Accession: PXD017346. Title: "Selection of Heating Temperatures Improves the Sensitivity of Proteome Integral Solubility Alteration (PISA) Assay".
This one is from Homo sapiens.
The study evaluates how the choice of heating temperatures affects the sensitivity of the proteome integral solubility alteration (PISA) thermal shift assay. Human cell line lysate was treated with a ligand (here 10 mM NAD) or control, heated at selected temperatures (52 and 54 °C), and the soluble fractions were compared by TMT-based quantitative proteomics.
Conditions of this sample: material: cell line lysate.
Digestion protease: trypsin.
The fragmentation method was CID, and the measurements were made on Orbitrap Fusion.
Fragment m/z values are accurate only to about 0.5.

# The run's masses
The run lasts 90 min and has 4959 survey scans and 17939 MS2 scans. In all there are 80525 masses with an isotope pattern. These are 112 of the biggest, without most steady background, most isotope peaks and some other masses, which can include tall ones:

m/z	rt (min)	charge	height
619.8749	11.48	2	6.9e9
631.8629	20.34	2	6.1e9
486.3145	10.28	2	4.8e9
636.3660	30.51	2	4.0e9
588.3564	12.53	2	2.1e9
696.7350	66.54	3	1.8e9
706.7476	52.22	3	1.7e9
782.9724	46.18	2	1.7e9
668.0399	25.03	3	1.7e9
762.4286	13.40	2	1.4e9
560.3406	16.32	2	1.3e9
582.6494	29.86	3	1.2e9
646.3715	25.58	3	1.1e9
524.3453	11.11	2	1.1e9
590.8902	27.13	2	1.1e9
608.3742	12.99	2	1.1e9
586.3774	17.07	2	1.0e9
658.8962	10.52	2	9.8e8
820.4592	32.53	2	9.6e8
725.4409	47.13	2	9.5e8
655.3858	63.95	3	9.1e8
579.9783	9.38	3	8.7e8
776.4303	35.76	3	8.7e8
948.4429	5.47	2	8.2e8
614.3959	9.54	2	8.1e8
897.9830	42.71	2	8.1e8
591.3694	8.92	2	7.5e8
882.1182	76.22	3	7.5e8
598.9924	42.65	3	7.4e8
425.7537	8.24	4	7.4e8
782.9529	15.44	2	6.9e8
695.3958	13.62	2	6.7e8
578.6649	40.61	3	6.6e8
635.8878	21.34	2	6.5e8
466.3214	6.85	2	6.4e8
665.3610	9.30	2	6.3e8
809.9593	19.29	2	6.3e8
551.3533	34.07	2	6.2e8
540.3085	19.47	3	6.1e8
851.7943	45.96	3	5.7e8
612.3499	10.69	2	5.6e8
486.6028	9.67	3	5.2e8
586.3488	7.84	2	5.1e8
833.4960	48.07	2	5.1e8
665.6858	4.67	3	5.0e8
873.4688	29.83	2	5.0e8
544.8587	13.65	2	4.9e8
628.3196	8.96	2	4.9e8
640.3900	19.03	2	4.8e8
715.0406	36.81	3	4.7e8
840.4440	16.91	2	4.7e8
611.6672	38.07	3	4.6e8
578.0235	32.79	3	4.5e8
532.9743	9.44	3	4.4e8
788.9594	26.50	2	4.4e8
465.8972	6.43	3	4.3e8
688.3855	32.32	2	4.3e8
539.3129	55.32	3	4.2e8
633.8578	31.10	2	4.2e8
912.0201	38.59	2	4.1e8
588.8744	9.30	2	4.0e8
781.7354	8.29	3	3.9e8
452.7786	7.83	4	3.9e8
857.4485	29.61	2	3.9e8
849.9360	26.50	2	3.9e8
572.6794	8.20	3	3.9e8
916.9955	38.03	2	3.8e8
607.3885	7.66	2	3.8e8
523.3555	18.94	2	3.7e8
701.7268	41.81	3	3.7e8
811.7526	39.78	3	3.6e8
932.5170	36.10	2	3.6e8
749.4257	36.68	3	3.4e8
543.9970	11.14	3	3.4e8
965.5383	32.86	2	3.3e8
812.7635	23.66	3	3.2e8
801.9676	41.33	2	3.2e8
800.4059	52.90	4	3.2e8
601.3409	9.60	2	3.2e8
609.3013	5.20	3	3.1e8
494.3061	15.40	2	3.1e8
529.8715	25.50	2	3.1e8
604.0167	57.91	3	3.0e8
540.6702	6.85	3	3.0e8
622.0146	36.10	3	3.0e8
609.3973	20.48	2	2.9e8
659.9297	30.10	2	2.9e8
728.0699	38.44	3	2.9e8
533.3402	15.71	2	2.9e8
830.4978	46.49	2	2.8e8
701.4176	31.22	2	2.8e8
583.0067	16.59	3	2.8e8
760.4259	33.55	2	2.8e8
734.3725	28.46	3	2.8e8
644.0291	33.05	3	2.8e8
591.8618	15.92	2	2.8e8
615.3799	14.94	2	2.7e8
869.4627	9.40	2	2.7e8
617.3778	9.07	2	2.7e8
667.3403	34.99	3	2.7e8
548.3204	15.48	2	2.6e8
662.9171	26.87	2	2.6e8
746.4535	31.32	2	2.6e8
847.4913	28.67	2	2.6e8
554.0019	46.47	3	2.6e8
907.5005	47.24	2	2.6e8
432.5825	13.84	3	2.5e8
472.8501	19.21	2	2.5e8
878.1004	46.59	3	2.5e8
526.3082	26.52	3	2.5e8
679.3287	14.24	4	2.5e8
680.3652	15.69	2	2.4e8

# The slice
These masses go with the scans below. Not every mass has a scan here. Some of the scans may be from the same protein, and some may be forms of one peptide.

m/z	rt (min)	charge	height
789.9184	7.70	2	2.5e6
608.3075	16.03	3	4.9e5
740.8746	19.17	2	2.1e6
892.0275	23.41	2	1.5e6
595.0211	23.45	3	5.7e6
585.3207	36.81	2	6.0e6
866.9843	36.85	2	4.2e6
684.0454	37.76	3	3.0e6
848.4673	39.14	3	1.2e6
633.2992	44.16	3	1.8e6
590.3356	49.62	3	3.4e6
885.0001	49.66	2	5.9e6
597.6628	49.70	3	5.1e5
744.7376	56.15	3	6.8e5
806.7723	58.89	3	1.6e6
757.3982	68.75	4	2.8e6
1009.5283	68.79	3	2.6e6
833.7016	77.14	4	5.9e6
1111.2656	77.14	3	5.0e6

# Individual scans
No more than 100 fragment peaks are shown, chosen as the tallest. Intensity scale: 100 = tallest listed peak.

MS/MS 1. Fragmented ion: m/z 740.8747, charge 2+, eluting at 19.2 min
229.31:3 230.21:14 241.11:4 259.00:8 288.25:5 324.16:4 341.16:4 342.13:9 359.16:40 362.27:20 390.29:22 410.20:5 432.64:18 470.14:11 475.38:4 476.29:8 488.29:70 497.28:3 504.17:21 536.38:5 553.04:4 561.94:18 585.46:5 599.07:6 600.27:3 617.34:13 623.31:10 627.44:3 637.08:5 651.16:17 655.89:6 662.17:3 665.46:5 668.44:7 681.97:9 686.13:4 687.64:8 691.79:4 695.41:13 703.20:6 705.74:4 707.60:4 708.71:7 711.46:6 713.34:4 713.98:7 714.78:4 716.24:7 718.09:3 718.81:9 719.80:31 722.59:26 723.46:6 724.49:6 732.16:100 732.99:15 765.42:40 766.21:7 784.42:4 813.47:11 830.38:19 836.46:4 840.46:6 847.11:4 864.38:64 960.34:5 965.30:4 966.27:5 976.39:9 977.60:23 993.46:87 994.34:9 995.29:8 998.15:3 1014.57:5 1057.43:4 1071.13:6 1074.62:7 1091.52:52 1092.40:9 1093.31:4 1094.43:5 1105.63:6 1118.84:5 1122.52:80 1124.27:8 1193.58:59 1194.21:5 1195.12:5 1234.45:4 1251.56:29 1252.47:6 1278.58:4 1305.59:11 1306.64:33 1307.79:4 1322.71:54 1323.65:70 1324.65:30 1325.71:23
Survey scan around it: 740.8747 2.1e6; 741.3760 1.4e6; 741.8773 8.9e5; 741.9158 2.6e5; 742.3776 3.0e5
Possible identities:
1) [TMT6plex]-C[Carbamidomethyl]NFNVEEALR (0.99)
From: Mesoderm induction early response protein 2 (MIER2, Q8N344)
Assigned peaks: y2 at 288.25 | y3-NH3 at 342.13 | y3 at 359.16 | a1 at 362.27 | b1 at 390.29 | a2 at 476.29 | y4 at 488.29 | b2 at 504.17 | y5 at 617.34 | a3 at 623.31 | b3 at 651.16 | prec-H2O²⁺ at 732.16 | b4 at 765.42 | y7-NH3 at 813.47 | y7 at 830.38 | a5 at 836.46 | b5 at 864.38 | b6-NH3 at 976.39 | y8 at 977.60 | b6 at 993.46 | b6+i at 994.34 | y9 at 1091.52 | y9+i at 1092.40 | b7 at 1122.52 | b8 at 1193.58 | b9 at 1306.64 | b9+i at 1307.79

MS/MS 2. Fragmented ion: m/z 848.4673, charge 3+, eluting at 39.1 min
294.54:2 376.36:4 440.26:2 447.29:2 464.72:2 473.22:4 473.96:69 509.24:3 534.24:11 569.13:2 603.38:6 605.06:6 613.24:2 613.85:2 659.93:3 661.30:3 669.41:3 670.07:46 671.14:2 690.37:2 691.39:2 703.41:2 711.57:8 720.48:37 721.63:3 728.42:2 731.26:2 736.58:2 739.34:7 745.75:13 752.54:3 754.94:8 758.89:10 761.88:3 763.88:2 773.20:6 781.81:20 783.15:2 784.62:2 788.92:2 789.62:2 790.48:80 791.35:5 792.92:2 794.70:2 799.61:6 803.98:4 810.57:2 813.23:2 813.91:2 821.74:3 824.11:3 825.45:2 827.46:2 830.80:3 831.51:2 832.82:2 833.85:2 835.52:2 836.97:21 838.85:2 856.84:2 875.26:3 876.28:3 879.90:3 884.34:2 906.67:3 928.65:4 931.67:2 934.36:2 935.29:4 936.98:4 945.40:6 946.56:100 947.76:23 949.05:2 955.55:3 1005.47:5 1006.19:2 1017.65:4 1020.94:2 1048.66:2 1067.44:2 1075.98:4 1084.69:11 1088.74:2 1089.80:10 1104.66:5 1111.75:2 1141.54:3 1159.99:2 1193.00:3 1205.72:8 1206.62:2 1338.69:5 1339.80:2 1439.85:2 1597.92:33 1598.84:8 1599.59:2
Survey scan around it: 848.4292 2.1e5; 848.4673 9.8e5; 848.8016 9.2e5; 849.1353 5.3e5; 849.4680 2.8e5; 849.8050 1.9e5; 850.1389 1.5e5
Possible identities:
1) [TMT6plex]-PLEGLSNGNNITSAPPFASAK[TMT6plex] (0.99)
From: Nuclear pore complex protein Nup50 (NUP50, Q9UKX7)
Assigned peaks: y1 at 376.36 | b2 at 440.26 | y2 at 447.29 | y7²⁺ at 473.96 | y3 at 534.24 | y10²⁺ at 603.38 | b10²⁺ at 613.24 | y11²⁺ at 659.93 | b11²⁺ at 670.07 | b12²⁺ at 720.48 | b5 at 739.34 | y5 at 752.54 | b13-H2O²⁺ at 754.94 | b14-H2O²⁺ at 790.48 | b14²⁺ at 799.61 | y6-H2O at 831.51 | y7 at 946.56 | b18²⁺ at 1005.47 | y8 at 1017.65 | b20²⁺ at 1084.69 | y9 at 1104.66 | y10 at 1205.72 | y10+i at 1206.62 | b11 at 1338.69 | b11+i at 1339.80 | b14 at 1597.92 | b14+i at 1598.84

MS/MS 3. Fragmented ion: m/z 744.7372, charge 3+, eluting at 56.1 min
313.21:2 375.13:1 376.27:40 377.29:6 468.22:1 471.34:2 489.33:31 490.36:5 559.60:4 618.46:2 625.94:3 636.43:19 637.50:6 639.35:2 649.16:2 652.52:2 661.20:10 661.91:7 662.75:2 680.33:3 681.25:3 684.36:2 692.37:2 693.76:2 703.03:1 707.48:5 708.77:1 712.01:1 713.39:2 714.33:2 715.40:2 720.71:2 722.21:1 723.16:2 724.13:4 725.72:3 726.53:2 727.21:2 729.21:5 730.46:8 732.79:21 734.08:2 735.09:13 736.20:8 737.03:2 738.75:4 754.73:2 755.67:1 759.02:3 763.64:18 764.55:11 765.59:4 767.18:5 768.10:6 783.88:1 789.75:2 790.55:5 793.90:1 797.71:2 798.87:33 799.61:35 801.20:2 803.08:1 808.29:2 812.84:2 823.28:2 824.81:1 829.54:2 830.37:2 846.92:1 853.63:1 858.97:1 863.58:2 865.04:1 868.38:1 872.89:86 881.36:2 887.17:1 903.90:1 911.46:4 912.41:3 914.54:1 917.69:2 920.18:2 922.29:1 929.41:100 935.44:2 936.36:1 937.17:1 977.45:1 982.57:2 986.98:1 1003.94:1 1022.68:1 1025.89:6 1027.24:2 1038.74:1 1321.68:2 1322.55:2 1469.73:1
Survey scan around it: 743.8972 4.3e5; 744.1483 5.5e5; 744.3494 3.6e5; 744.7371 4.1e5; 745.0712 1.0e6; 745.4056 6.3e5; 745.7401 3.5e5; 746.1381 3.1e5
Possible identities:
1) [TMT6plex]-ASEYSPASLDAFGAFLK[TMT6plex] (0.99)
From: Zinc finger protein with KRAB and SCAN domains 1 (ZKSCAN1, P17029)
Assigned peaks: y1 at 376.27 | y1+i at 377.29 | y2 at 489.33 | y2+i at 490.36 | y3-H2O at 618.46 | b10²⁺ at 625.94 | y3 at 636.43 | y3+i at 637.50 | b11²⁺ at 661.20 | b4 at 680.33 | y4 at 707.48 | b12²⁺ at 735.09 | prec-H2O³⁺ at 738.75 | b13²⁺ at 763.64 | y13-H2O²⁺ at 768.10 | b14²⁺ at 798.87 | b15-H2O²⁺ at 863.58 | b15²⁺ at 872.89 | y6 at 911.46 | y6+i at 912.41 | b16²⁺ at 929.41

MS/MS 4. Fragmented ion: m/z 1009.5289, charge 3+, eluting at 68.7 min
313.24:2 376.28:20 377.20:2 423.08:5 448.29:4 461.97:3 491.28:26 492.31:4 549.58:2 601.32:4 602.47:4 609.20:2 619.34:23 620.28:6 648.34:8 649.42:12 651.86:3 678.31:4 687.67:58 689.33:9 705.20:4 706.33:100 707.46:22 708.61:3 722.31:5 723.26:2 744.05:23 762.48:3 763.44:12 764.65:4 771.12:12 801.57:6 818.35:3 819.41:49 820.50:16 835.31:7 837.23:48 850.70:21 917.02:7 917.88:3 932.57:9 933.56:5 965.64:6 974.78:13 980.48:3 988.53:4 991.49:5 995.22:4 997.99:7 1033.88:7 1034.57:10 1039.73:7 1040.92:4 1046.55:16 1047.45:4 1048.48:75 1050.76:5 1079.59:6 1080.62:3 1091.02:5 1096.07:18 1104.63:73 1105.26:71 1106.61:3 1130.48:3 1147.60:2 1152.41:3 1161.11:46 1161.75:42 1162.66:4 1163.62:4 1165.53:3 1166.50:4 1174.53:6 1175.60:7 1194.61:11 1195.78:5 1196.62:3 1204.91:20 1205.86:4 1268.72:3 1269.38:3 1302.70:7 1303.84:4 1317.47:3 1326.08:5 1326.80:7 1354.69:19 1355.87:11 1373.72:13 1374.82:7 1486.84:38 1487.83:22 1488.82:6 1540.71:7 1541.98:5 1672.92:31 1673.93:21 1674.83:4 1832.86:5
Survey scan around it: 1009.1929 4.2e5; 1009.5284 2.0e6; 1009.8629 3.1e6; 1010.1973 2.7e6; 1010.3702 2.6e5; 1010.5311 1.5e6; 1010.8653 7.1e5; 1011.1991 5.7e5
Possible identities:
1) [TMT6plex]-AFTVDSPVQQALWC[Carbamidomethyl]DFIISQDK[TMT6plex] (0.99)
From: Anaphase-promoting complex subunit 1 (ANAPC1, Q9H1A4)
Assigned peaks: y1 at 376.28 | y1+i at 377.20 | b2 at 448.29 | y2 at 491.28 | y2+i at 492.31 | y3-H2O at 601.32 | y3 at 619.34 | y3+i at 620.28 | b4 at 648.34 | b11²⁺ at 687.67 | y4-NH3 at 689.33 | y4 at 706.33 | y4+i at 707.46 | b12²⁺ at 744.05 | b5 at 763.44 | y10²⁺ at 771.12 | y5 at 819.41 | y5+i at 820.50 | b13²⁺ at 837.23 | b14²⁺ at 917.02 | y6 at 932.57 | y6+i at 933.56 | b15²⁺ at 974.78 | b8 at 1046.55 | b8+i at 1047.45 | b16²⁺ at 1048.48 | y7 at 1079.59 | y7+i at 1080.62 | b17²⁺ at 1104.63 | b18²⁺ at 1161.11 | b9 at 1174.53 | y8 at 1194.61 | y8+i at 1195.78 | b19²⁺ at 1204.91 | b20²⁺ at 1268.72 | b10 at 1302.70 | b10+i at 1303.84 | y9 at 1354.69 | y9+i at 1355.87 | b11 at 1373.72 | b11+i at 1374.82 | b12 at 1486.84 | b12+i at 1487.83 | y10 at 1540.71 | b13 at 1672.92 | b13+i at 1673.93 | b14 at 1832.86

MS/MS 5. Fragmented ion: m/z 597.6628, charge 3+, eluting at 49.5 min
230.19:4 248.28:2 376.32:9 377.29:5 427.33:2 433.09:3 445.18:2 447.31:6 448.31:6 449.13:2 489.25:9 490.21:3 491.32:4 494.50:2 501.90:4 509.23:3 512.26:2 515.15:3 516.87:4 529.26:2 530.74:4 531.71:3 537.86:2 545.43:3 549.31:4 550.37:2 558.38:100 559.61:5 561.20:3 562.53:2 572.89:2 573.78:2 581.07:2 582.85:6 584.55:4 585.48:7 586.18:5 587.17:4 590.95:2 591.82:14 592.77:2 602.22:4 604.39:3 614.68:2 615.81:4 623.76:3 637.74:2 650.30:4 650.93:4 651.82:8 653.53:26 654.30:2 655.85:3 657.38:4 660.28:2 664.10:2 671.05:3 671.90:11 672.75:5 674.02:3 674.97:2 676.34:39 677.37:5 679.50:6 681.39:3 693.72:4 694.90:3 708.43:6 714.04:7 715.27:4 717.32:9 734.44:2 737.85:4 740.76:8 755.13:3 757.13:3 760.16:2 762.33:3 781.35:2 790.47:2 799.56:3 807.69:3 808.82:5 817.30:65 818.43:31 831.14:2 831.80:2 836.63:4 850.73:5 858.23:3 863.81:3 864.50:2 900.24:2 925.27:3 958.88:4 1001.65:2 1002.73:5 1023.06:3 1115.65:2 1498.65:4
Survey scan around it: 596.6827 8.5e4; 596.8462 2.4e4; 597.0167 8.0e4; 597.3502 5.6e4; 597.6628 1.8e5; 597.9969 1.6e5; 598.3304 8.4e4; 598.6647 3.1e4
Possible identities:
1) [TMT6plex]-SIMDNFTEIIK[TMT6plex] with a sodium ion in place of a proton (+21.982 Da) (unlocalised) (0.90)
From: Mediator of RNA polymerase II transcription subunit 22 (MED22, Q15528)
Assigned peaks: y1 at 376.32 | y2 at 489.25 | y2+i at 490.21 | y7²⁺ at 558.38 | b3 at 561.20 | prec-H2O³⁺ at 591.82 | y8²⁺ at 615.81 | b9²⁺ at 651.82 | b4 at 676.34 | b4+i at 677.37 | y9²⁺ at 681.39 | b10²⁺ at 708.43 | y10²⁺ at 737.85 | b5 at 790.47 | y6 at 1001.65 | y7 at 1115.65

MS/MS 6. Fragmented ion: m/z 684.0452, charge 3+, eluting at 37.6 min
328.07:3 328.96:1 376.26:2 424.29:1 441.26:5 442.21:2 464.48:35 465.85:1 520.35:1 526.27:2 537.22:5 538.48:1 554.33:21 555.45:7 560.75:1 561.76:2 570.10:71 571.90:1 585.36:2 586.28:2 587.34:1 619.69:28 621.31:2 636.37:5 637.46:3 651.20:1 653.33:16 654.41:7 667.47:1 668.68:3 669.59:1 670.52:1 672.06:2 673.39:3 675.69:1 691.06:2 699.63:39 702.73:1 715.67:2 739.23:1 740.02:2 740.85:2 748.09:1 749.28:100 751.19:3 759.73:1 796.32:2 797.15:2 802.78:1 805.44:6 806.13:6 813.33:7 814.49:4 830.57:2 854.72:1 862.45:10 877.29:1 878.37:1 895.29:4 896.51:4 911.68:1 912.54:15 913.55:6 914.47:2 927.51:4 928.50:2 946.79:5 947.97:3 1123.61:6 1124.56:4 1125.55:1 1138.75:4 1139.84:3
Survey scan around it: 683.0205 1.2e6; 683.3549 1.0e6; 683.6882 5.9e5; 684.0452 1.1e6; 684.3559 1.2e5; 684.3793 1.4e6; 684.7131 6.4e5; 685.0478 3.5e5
Possible identities:
1) NNVLIVC[Carbamidomethyl]VPNPPIDEK[TMT6plex] (0.99)
From: Nuclear pore complex protein Nup50 (NUP50, Q9UKX7)
Assigned peaks: b3 at 328.07 | y1 at 376.26 | b4 at 441.26 | b4+i at 442.21 | y6²⁺ at 464.48 | b5-NH3 at 537.22 | b5 at 554.33 | b5+i at 555.45 | y8²⁺ at 570.10 | y9²⁺ at 619.69 | b6-NH3 at 636.37 | b6-NH3+i at 637.46 | b6 at 653.33 | b6+i at 654.41 | y10²⁺ at 699.63 | y11-H2O²⁺ at 740.02 | y11²⁺ at 749.28 | y12²⁺ at 805.44 | y5 at 830.57 | y13²⁺ at 862.45 | b8 at 912.54 | b8+i at 913.55 | y6 at 927.51 | y6+i at 928.50 | b10 at 1123.61 | b10+i at 1124.56 | y8 at 1138.75 | y8+i at 1139.84

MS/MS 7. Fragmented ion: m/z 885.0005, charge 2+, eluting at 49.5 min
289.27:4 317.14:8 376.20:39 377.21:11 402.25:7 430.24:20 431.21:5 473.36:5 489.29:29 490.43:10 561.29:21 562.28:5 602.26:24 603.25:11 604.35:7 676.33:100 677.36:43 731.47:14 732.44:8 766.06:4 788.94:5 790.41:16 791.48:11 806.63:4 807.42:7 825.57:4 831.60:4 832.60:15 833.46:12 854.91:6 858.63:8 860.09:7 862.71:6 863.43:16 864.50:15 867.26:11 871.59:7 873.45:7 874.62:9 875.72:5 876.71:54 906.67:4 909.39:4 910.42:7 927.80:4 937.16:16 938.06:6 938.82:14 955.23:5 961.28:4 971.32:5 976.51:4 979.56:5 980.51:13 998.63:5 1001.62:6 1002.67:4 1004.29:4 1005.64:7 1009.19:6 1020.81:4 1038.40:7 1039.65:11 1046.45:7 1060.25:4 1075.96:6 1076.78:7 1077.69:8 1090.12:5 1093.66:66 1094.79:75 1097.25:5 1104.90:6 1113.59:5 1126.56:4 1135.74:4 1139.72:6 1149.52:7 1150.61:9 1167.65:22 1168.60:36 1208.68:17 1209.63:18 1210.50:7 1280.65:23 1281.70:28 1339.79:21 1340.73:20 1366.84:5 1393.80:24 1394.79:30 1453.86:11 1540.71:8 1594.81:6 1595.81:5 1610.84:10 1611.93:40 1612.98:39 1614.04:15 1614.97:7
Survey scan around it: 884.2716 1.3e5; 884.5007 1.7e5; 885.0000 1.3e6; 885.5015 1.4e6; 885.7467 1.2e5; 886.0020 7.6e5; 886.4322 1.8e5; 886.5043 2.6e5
Relative to scan 5, this peptide measures about 21.98 Da lighter. The peaks in common include that scan's b3, b4, b5, y1 and y2. Moved by the same mass: that scan's y6 to 979.56, y7 to 1093.66.
Possible identities:
1) [TMT6plex]-SIMDNFTEIIK[TMT6plex] (0.99)
From: Mediator of RNA polymerase II transcription subunit 22 (MED22, Q15528)
Assigned peaks: a1 at 289.27 | b1 at 317.14 | y1 at 376.20 | y1+i at 377.21 | a2 at 402.25 | b2 at 430.24 | b2+i at 431.21 | y2 at 489.29 | b3 at 561.29 | b3+i at 562.28 | b4 at 676.33 | b4+i at 677.36 | y4 at 731.47 | y4+i at 732.44 | b5 at 790.41 | y5 at 832.60 | y6 at 979.56 | b7 at 1038.40 | y7 at 1093.66 | b8-H2O at 1149.52 | b8-NH3 at 1150.61 | b8 at 1167.65 | y8 at 1208.68 | b9 at 1280.65 | y9 at 1339.79 | y9+i at 1340.73 | b10 at 1393.80

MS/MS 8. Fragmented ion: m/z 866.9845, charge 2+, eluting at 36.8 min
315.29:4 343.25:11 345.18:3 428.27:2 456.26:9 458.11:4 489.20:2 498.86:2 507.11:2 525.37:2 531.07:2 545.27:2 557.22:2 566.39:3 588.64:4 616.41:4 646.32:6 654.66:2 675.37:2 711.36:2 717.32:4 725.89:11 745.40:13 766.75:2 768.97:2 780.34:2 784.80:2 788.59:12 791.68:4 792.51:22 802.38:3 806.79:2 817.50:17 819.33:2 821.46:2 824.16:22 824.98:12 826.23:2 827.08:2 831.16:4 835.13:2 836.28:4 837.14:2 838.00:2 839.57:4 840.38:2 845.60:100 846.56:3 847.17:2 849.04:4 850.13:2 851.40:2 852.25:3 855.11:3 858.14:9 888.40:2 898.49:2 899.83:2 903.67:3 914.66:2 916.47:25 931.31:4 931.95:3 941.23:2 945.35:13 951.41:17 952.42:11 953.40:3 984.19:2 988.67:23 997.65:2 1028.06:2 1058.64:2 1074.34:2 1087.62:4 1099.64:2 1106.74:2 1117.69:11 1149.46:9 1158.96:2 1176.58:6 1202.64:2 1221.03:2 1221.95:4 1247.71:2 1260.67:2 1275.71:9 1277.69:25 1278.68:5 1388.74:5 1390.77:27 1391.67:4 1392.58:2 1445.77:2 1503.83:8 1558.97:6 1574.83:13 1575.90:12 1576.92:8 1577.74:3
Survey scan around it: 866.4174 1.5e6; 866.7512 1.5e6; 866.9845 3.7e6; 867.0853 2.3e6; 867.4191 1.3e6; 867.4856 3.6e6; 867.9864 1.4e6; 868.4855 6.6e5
Possible identities:
1) [TMT6plex]-LIC[Carbamidomethyl]EGNPYVLGIR (0.99)
From: Pyridine nucleotide-disulfide oxidoreductase domain-containing protein 1 (PYROXD1, Q8WU10)
Assigned peaks: a1 at 315.29 | b1 at 343.25 | y3 at 345.18 | b2 at 456.26 | b3 at 616.41 | b4 at 745.40 | b5 at 802.38 | y7 at 817.50 | prec-H2O²⁺ at 858.14 | b6-H2O at 898.49 | b6 at 916.47 | y9 at 988.67 | y10 at 1117.69 | b8 at 1176.58 | y11-NH3 at 1260.67 | b9 at 1275.71 | y11 at 1277.69 | y11+i at 1278.68 | b10 at 1388.74 | y12 at 1390.77 | y12+i at 1391.67 | b11 at 1445.77 | b12 at 1558.97

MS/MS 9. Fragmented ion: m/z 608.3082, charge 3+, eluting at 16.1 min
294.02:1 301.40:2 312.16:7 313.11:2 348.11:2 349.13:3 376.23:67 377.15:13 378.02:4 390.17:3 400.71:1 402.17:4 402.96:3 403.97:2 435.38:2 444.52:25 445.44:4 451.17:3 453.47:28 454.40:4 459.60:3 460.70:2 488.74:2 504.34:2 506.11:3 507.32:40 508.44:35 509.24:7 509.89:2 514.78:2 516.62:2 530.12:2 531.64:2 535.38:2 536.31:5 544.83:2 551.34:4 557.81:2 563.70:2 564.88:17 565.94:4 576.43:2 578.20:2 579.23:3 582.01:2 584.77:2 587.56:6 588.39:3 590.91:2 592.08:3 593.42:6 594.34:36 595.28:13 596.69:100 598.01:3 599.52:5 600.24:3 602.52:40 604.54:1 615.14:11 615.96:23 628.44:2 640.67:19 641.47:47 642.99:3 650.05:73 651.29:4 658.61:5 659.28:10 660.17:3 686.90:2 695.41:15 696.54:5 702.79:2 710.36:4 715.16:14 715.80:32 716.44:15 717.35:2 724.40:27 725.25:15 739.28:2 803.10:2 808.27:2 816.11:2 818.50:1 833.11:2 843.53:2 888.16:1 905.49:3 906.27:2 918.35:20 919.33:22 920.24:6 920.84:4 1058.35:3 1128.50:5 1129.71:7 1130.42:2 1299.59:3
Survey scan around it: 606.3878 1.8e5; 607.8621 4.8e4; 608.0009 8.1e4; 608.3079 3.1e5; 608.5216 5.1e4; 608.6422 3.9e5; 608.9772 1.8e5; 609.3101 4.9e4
Possible identities:
1) [TMT6plex]-C[Carbamidomethyl]PDNSDPLTSMK[TMT6plex] (0.99)
From: Unconventional myosin-IXb (MYO9B, Q13459)
Assigned peaks: y1 at 376.23 | y1+i at 377.15 | b1 at 390.17 | y6-H2O²⁺ at 444.52 | y6²⁺ at 453.47 | y2 at 507.32 | b8²⁺ at 564.88 | y3-H2O at 576.43 | y3 at 594.34 | y3+i at 595.28 | prec-H2O³⁺ at 602.52 | b9²⁺ at 615.14 | b10-H2O²⁺ at 650.05 | b10²⁺ at 659.28 | y4 at 695.41 | y4+i at 696.54 | b4 at 716.44 | b4+i at 717.35 | b11²⁺ at 724.40 | y6 at 905.49 | b6 at 918.35 | b8 at 1128.50 | b10-NH3 at 1299.59

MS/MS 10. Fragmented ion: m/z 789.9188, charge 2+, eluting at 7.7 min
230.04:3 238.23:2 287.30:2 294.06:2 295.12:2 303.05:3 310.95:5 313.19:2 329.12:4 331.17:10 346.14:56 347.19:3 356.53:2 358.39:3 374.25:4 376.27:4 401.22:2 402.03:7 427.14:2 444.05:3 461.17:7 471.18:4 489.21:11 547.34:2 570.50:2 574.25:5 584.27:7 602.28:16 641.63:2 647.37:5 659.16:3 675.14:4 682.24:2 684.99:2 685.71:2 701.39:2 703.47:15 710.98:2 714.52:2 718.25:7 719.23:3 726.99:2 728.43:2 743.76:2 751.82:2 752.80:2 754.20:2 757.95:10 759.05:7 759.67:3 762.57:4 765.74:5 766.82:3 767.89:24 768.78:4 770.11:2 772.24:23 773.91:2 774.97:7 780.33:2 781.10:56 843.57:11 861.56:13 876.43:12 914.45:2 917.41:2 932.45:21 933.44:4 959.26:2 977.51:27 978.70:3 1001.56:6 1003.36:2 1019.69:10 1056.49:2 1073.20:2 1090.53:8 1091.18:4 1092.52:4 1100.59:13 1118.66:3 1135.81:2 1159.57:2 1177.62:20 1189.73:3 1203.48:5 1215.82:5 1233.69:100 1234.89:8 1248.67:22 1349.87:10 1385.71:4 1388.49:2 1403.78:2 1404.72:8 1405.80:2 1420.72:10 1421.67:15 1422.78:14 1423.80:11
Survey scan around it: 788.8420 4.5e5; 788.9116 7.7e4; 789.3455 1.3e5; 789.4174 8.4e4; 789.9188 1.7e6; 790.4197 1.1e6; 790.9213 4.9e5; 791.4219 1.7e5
Possible identities:
1) [TMT6plex]-TASLTSAASVDGNR (0.99)
From: Protein NDRG2 (NDRG2, Q9UN36)
Assigned peaks: y3-NH3 at 329.12 | b1 at 331.17 | y3 at 346.14 | a2 at 374.25 | y4 at 461.17 | b3 or y10²⁺ at 489.21 | b4 at 602.28 | y6 at 647.37 | y7-NH3 at 701.39 | b5 at 703.47 | a6 at 762.57 | prec-H2O²⁺ at 781.10 | b7-H2O at 843.57 | b7 at 861.56 | y9 at 876.43 | b8 at 932.45 | b8+i at 933.44 | y10 at 977.51 | y10+i at 978.70 | b9-H2O at 1001.56 | b9 at 1019.69 | y11 at 1090.53 | b10-H2O at 1100.59 | b10 at 1118.66 | y12-H2O at 1159.57 | y12 at 1177.62 | b11-H2O at 1215.82 | b11 at 1233.69 | b11+i at 1234.89 | y13 at 1248.67 | b13 at 1404.72 | b13+i at 1405.80

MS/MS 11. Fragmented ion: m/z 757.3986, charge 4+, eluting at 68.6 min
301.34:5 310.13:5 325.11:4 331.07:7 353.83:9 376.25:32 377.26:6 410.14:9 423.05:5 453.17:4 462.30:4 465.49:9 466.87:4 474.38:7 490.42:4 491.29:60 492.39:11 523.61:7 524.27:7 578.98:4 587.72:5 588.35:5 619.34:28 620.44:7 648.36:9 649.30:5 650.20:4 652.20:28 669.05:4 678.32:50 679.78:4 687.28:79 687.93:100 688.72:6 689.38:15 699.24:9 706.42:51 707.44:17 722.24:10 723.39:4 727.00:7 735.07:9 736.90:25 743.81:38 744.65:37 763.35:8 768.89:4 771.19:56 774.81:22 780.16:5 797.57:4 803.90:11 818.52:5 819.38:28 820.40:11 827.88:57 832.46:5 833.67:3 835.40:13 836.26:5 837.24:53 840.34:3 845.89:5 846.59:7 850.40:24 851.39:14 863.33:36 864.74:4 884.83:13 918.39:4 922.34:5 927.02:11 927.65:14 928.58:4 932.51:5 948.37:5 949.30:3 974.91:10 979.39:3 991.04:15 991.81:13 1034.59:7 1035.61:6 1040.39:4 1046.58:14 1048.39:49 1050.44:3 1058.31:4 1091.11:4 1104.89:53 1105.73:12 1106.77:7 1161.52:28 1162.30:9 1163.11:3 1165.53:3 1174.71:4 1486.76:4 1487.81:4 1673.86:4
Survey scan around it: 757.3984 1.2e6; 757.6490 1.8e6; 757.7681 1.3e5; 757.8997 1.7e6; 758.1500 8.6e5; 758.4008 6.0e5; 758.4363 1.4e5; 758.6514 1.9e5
The same neutral mass as scan 4, at another charge and at about the same time. Shared peaks include that scan's b18²⁺, y1, y2, y3, y4, y5, y6 and y10²⁺.
Possible identities:
1) [TMT6plex]-AFTVDSPVQQALWC[Carbamidomethyl]DFIISQDK[TMT6plex] (0.99)
From: Anaphase-promoting complex subunit 1 (ANAPC1, Q9H1A4)
Assigned peaks: y3²⁺ at 310.13 | y4²⁺ at 353.83 | y1 at 376.25 | y1+i at 377.26 | y5²⁺ at 410.14 | y6²⁺ at 466.87 | y2 at 491.29 | y2+i at 492.39 | y3 at 619.34 | y3+i at 620.44 | b4 at 648.36 | b11-H2O²⁺ or y9²⁺ at 678.32 | b11²⁺ at 687.28 | y4-NH3 at 689.38 | y4 at 706.42 | y4+i at 707.44 | b12-H2O²⁺ at 735.07 | b12²⁺ at 743.81 | b5 at 763.35 | y10²⁺ at 771.19 | y5 at 819.38 | y5+i at 820.40 | y11²⁺ or b13-H2O²⁺ at 827.88 | b6-H2O at 832.46 | b13²⁺ at 837.24 | b6 at 850.40 | b6+i at 851.39 | y12²⁺ at 863.33 | y13²⁺ at 927.02 | y6 at 932.51 | b15²⁺ at 974.91 | y14²⁺ at 991.04 | b8 at 1046.58 | b16²⁺ at 1048.39 | b17²⁺ at 1104.89 | b18²⁺ at 1161.52 | b9 at 1174.71 | b12 at 1486.76 | b12+i at 1487.81

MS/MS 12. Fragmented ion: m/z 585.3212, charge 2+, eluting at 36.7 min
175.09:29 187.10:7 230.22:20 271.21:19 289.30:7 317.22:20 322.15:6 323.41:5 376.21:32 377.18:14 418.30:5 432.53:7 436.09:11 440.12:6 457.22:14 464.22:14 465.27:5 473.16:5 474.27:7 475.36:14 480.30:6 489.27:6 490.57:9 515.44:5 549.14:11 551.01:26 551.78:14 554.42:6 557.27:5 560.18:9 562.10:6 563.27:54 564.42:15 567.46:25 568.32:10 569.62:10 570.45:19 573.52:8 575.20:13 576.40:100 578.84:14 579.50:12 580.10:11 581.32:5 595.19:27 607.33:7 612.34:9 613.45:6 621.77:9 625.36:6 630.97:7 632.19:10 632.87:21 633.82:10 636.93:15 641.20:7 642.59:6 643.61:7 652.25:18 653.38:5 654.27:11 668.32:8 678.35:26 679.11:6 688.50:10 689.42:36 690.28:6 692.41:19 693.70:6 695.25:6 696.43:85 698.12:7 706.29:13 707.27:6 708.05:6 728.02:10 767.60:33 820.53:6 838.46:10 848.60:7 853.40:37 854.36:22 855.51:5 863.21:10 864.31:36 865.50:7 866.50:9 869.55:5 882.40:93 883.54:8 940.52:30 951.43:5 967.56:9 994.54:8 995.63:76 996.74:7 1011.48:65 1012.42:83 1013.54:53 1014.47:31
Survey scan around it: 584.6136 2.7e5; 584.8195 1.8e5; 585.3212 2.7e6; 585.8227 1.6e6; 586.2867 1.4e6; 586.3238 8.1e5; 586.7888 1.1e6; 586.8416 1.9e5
Possible identities:
1) [TMT6plex]-SFMTWLR (0.99)
From: Mediator of RNA polymerase II transcription subunit 27 (MED27, Q6P2C8)
Assigned peaks: y1 at 175.09 | y2-NH3 at 271.21 | a1 at 289.30 | b1 at 317.22 | y3-NH3 at 457.22 | b2 at 464.22 | b2+i at 465.27 | y3 at 474.27 | y4-H2O at 557.27 | a3 at 567.46 | y4 at 575.20 | prec-H2O²⁺ at 576.40 | b3 at 595.19 | a4 at 668.32 | b4-H2O at 678.35 | b4 at 696.43 | y5 at 706.29 | y5+i at 707.27 | y6 at 853.40 | y6+i at 854.36 | b5-H2O at 864.31 | b5-H2O+i at 865.50 | b5 at 882.40 | b5+i at 883.54 | b6 at 995.63 | b6+i at 996.74

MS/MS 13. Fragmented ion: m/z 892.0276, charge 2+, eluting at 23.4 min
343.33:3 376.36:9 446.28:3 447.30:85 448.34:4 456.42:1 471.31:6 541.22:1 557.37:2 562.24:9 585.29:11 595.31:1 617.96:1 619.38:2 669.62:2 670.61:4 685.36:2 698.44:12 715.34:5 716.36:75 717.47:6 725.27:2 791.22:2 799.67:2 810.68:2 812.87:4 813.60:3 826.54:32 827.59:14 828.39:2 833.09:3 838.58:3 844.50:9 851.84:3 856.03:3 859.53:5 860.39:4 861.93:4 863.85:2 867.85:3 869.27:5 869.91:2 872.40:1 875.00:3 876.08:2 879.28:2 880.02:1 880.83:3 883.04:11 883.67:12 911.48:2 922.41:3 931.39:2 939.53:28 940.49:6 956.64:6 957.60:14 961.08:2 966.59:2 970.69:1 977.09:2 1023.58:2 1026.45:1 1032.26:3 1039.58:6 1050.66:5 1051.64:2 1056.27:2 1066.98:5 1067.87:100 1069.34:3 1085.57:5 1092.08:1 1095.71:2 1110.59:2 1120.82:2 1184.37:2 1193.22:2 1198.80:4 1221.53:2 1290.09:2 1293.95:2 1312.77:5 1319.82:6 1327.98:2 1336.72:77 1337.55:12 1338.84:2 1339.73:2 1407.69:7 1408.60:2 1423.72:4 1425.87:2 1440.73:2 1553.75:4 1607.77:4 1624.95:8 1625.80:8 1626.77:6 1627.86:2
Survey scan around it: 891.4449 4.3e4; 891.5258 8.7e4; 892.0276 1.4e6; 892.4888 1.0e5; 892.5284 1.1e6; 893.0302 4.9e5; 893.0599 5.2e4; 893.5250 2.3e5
Possible identities:
1) [TMT6plex]-LQNLQLQPGN[Deamidated]AK[TMT6plex] (0.99)
From: Sterol carrier protein 2 (SCP2, P22307)
Assigned peaks: b1 at 343.33 | y1 at 376.36 | y2 at 447.30 | y2+i at 448.34 | b2 at 471.31 | y3 at 562.24 | b3 at 585.29 | y4 at 619.38 | b4 at 698.44 | y5 at 716.36 | y5+i at 717.47 | b5 at 826.54 | b5+i at 827.59 | y6 at 844.50 | prec-H2O²⁺ at 883.04 | b6 at 939.53 | y7 at 957.60 | b7-NH3 at 1050.66 | b7-NH3+i at 1051.64 | y8 at 1085.57 | y9 at 1198.80 | y10 at 1312.77 | b10-NH3 at 1319.82 | b10 at 1336.72 | b10+i at 1337.55 | b11 at 1407.69 | b11+i at 1408.60 | y11-NH3 at 1423.72 | y11 at 1440.73

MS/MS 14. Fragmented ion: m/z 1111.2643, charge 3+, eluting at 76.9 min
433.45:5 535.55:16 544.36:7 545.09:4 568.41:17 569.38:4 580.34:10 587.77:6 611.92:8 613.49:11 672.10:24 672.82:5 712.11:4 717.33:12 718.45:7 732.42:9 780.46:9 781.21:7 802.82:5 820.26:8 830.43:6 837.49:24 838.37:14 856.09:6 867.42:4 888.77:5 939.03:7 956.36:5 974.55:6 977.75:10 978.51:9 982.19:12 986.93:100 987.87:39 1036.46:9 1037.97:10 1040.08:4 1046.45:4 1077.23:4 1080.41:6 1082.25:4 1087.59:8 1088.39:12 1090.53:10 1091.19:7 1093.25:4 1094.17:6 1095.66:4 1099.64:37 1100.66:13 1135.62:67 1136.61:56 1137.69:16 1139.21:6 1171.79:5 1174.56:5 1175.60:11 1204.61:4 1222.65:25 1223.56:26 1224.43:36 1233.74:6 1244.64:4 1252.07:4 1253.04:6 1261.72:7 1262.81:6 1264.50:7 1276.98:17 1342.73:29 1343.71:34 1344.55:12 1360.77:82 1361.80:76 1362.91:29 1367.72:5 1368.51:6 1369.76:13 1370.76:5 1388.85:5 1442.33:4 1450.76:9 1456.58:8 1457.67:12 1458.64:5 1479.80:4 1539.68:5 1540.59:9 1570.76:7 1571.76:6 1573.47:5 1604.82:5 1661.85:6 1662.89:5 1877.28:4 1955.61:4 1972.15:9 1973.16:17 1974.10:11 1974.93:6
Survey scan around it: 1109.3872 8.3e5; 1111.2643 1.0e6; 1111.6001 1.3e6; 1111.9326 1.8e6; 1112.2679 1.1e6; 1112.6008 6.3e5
Possible identities:
1) [TMT6plex]-VDSSVLGSLSSVPLTGFSFSPGNSSLFGK[TMT6plex] (0.99)
From: Nuclear pore complex protein Nup50 (NUP50, Q9UKX7)
Assigned peaks: y9²⁺ at 568.41 | y3 at 580.34 | y10²⁺ at 611.92 | b5 at 717.33 | b5+i at 718.45 | y5 at 780.46 | b6 at 830.43 | b16-H2O²⁺ at 856.09 | y6 at 867.42 | b8 at 974.55 | y17-H2O²⁺ at 977.75 | b18²⁺ at 982.19 | y17²⁺ at 986.93 | y18²⁺ at 1036.46 | b9 at 1087.59 | b20-H2O²⁺ or b20-NH3²⁺ at 1090.53 | y9 at 1135.62 | y9+i at 1136.61 | b10 at 1174.56 | y10-H2O at 1204.61 | y10 at 1222.65 | y22²⁺ at 1223.56 | b23-H2O²⁺ at 1224.43 | b11 at 1261.72 | b11+i at 1262.81 | b24²⁺ at 1276.98 | b12-H2O at 1342.73 | b12 at 1360.77 | b12+i at 1361.80 | b26-H2O²⁺ at 1367.72 | y11 at 1369.76 | y11+i at 1370.76 | b13 at 1457.67 | b13+i at 1458.64 | b14 at 1570.76 | b14+i at 1571.76 | y17 at 1972.15

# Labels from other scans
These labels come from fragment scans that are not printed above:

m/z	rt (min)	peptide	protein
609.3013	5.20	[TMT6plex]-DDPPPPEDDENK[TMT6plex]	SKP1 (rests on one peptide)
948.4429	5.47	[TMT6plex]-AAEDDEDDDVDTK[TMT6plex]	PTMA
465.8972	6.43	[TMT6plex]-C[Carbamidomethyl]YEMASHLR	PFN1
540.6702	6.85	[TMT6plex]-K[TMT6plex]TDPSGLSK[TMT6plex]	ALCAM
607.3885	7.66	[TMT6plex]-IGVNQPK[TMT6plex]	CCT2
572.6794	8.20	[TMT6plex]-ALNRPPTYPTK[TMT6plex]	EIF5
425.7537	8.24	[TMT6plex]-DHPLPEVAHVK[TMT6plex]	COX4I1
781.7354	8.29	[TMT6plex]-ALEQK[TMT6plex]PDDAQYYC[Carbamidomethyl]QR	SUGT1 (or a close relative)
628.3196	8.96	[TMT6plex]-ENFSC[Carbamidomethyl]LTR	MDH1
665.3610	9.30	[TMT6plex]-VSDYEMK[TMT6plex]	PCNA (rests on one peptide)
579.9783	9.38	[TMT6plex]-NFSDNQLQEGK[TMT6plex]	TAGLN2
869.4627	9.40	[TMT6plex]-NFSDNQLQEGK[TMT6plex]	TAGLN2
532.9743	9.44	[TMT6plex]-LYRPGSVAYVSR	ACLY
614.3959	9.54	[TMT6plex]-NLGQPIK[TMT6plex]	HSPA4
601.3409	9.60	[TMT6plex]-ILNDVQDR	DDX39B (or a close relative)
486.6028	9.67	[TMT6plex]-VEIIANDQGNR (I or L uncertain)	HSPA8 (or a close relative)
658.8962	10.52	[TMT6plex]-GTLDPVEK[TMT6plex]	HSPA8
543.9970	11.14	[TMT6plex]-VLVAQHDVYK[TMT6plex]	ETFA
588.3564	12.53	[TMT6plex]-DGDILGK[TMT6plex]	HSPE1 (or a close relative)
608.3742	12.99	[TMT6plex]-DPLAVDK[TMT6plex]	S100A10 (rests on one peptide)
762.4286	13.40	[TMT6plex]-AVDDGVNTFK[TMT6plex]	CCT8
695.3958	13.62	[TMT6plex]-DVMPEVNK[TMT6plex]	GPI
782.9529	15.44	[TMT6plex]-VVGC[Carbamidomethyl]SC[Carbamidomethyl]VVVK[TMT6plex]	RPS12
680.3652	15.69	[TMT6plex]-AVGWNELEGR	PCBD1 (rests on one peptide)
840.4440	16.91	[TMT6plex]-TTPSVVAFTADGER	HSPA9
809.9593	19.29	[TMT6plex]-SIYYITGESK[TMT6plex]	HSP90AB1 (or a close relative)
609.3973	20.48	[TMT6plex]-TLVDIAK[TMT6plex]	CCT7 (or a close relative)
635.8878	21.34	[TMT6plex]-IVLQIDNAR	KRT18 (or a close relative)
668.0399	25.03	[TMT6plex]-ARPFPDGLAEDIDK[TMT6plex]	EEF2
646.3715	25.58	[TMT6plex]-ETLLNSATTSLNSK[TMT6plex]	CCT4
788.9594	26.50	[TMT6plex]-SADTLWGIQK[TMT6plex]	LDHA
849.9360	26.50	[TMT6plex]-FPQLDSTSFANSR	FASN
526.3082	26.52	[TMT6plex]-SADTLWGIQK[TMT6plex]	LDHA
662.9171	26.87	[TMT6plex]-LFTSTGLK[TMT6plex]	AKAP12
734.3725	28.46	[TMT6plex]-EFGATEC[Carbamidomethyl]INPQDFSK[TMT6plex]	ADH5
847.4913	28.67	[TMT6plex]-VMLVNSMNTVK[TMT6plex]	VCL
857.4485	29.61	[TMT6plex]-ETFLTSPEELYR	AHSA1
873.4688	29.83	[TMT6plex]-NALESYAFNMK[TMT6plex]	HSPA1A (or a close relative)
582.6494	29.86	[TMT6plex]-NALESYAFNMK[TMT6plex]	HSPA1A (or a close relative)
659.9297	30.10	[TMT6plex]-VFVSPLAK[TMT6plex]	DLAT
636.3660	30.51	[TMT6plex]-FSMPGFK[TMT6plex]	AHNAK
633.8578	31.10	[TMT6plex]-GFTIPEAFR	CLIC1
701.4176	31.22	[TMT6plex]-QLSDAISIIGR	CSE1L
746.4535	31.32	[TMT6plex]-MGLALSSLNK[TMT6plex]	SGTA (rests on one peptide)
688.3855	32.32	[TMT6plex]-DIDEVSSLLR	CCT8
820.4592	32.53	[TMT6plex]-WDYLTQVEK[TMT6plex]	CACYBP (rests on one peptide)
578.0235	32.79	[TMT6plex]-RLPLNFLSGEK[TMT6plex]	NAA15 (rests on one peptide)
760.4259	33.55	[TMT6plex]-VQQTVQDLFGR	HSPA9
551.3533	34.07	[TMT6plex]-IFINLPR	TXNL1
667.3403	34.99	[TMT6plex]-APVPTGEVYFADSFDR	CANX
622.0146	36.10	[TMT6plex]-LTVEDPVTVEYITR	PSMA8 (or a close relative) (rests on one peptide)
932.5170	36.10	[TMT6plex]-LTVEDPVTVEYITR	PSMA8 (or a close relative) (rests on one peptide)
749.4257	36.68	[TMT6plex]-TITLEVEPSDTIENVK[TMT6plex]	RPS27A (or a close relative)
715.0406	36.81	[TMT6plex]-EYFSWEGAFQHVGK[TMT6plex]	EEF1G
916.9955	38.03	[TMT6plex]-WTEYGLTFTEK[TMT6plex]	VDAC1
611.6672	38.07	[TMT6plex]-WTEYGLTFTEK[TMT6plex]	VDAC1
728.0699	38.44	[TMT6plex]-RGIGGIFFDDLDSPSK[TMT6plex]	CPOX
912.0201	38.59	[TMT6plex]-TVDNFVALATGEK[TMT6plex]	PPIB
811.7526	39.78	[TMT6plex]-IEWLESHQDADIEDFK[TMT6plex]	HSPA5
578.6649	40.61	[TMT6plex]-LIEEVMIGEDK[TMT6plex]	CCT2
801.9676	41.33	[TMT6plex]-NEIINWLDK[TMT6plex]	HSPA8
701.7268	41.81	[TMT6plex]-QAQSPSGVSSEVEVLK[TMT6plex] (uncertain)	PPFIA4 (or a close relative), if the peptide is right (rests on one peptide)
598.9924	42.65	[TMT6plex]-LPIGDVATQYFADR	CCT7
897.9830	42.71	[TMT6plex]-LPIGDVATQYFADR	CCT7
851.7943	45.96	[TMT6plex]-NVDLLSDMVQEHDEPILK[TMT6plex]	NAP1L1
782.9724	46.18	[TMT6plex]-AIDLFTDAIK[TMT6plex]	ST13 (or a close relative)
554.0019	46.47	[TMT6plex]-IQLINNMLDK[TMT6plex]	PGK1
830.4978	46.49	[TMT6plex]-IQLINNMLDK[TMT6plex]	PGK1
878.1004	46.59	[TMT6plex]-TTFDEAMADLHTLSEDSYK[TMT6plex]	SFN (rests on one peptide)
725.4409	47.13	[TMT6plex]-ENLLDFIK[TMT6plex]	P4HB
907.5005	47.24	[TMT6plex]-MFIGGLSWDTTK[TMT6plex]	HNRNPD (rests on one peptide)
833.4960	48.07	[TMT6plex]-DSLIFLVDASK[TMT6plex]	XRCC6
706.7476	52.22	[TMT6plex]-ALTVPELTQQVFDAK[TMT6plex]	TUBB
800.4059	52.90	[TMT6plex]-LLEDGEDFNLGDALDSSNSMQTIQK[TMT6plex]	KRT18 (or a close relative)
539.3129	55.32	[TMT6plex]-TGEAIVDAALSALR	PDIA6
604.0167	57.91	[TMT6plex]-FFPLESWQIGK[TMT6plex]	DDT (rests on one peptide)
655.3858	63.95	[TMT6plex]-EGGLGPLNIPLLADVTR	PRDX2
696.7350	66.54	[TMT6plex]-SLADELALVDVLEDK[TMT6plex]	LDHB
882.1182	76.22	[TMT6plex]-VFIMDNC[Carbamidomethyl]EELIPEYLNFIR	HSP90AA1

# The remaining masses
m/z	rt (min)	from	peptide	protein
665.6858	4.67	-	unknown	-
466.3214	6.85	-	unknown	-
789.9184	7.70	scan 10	[TMT6plex]-TASLTSAASVDGNR	NDRG2
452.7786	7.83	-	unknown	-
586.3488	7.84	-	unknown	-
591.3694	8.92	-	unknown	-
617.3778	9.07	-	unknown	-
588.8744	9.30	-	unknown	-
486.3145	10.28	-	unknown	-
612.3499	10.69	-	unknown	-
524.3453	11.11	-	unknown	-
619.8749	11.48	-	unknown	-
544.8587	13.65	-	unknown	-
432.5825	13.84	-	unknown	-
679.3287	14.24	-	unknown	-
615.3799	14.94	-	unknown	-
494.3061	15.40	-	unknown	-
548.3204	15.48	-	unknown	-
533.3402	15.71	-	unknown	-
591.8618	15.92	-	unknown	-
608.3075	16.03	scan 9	[TMT6plex]-C[Carbamidomethyl]PDNSDPLTSMK[TMT6plex]	MYO9B
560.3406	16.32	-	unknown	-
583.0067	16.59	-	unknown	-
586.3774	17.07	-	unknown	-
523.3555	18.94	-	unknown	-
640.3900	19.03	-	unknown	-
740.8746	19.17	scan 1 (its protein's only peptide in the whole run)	[TMT6plex]-C[Carbamidomethyl]NFNVEEALR	MIER2 (rests on one peptide)
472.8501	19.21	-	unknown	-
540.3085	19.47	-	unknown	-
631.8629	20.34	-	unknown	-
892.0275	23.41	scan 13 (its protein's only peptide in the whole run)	[TMT6plex]-LQNLQLQPGN[Deamidated]AK[TMT6plex]	SCP2 (rests on one peptide)
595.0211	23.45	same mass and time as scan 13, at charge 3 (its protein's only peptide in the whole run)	[TMT6plex]-LQNLQLQPGN[Deamidated]AK[TMT6plex]	SCP2 (rests on one peptide)
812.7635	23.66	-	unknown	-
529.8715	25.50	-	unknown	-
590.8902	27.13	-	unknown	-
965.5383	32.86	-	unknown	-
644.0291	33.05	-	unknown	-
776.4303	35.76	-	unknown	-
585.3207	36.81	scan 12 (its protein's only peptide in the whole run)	[TMT6plex]-SFMTWLR	MED27 (rests on one peptide)
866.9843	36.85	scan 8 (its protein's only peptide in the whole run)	[TMT6plex]-LIC[Carbamidomethyl]EGNPYVLGIR	PYROXD1 (rests on one peptide)
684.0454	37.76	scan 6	NNVLIVC[Carbamidomethyl]VPNPPIDEK[TMT6plex]	NUP50
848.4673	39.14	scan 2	[TMT6plex]-PLEGLSNGNNITSAPPFASAK[TMT6plex]	NUP50
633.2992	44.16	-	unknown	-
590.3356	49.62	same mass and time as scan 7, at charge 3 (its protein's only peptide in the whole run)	[TMT6plex]-SIMDNFTEIIK[TMT6plex]	MED22 (rests on one peptide)
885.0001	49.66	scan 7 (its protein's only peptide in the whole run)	[TMT6plex]-SIMDNFTEIIK[TMT6plex]	MED22 (rests on one peptide)
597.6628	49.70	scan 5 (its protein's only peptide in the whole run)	[TMT6plex]-SIMDNFTEIIK[TMT6plex] + a sodium ion in place of a proton (+21.982 Da) (site open)	MED22 (rests on one peptide)
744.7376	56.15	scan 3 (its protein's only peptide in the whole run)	[TMT6plex]-ASEYSPASLDAFGAFLK[TMT6plex]	ZKSCAN1 (rests on one peptide)
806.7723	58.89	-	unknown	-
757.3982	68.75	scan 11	[TMT6plex]-AFTVDSPVQQALWC[Carbamidomethyl]DFIISQDK[TMT6plex]	ANAPC1
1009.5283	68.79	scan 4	[TMT6plex]-AFTVDSPVQQALWC[Carbamidomethyl]DFIISQDK[TMT6plex]	ANAPC1
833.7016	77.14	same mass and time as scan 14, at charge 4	[TMT6plex]-VDSSVLGSLSSVPLTGFSFSPGNSSLFGK[TMT6plex]	NUP50
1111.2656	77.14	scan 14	[TMT6plex]-VDSSVLGSLSSVPLTGFSFSPGNSSLFGK[TMT6plex]	NUP50

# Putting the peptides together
- Scans 2, 6 and 14: 3 peptides of Nuclear pore complex protein Nup50 (NUP50, Q9UKX7). These scans cover residues 84-104, 277-305 and 422-437 of its 468 residues.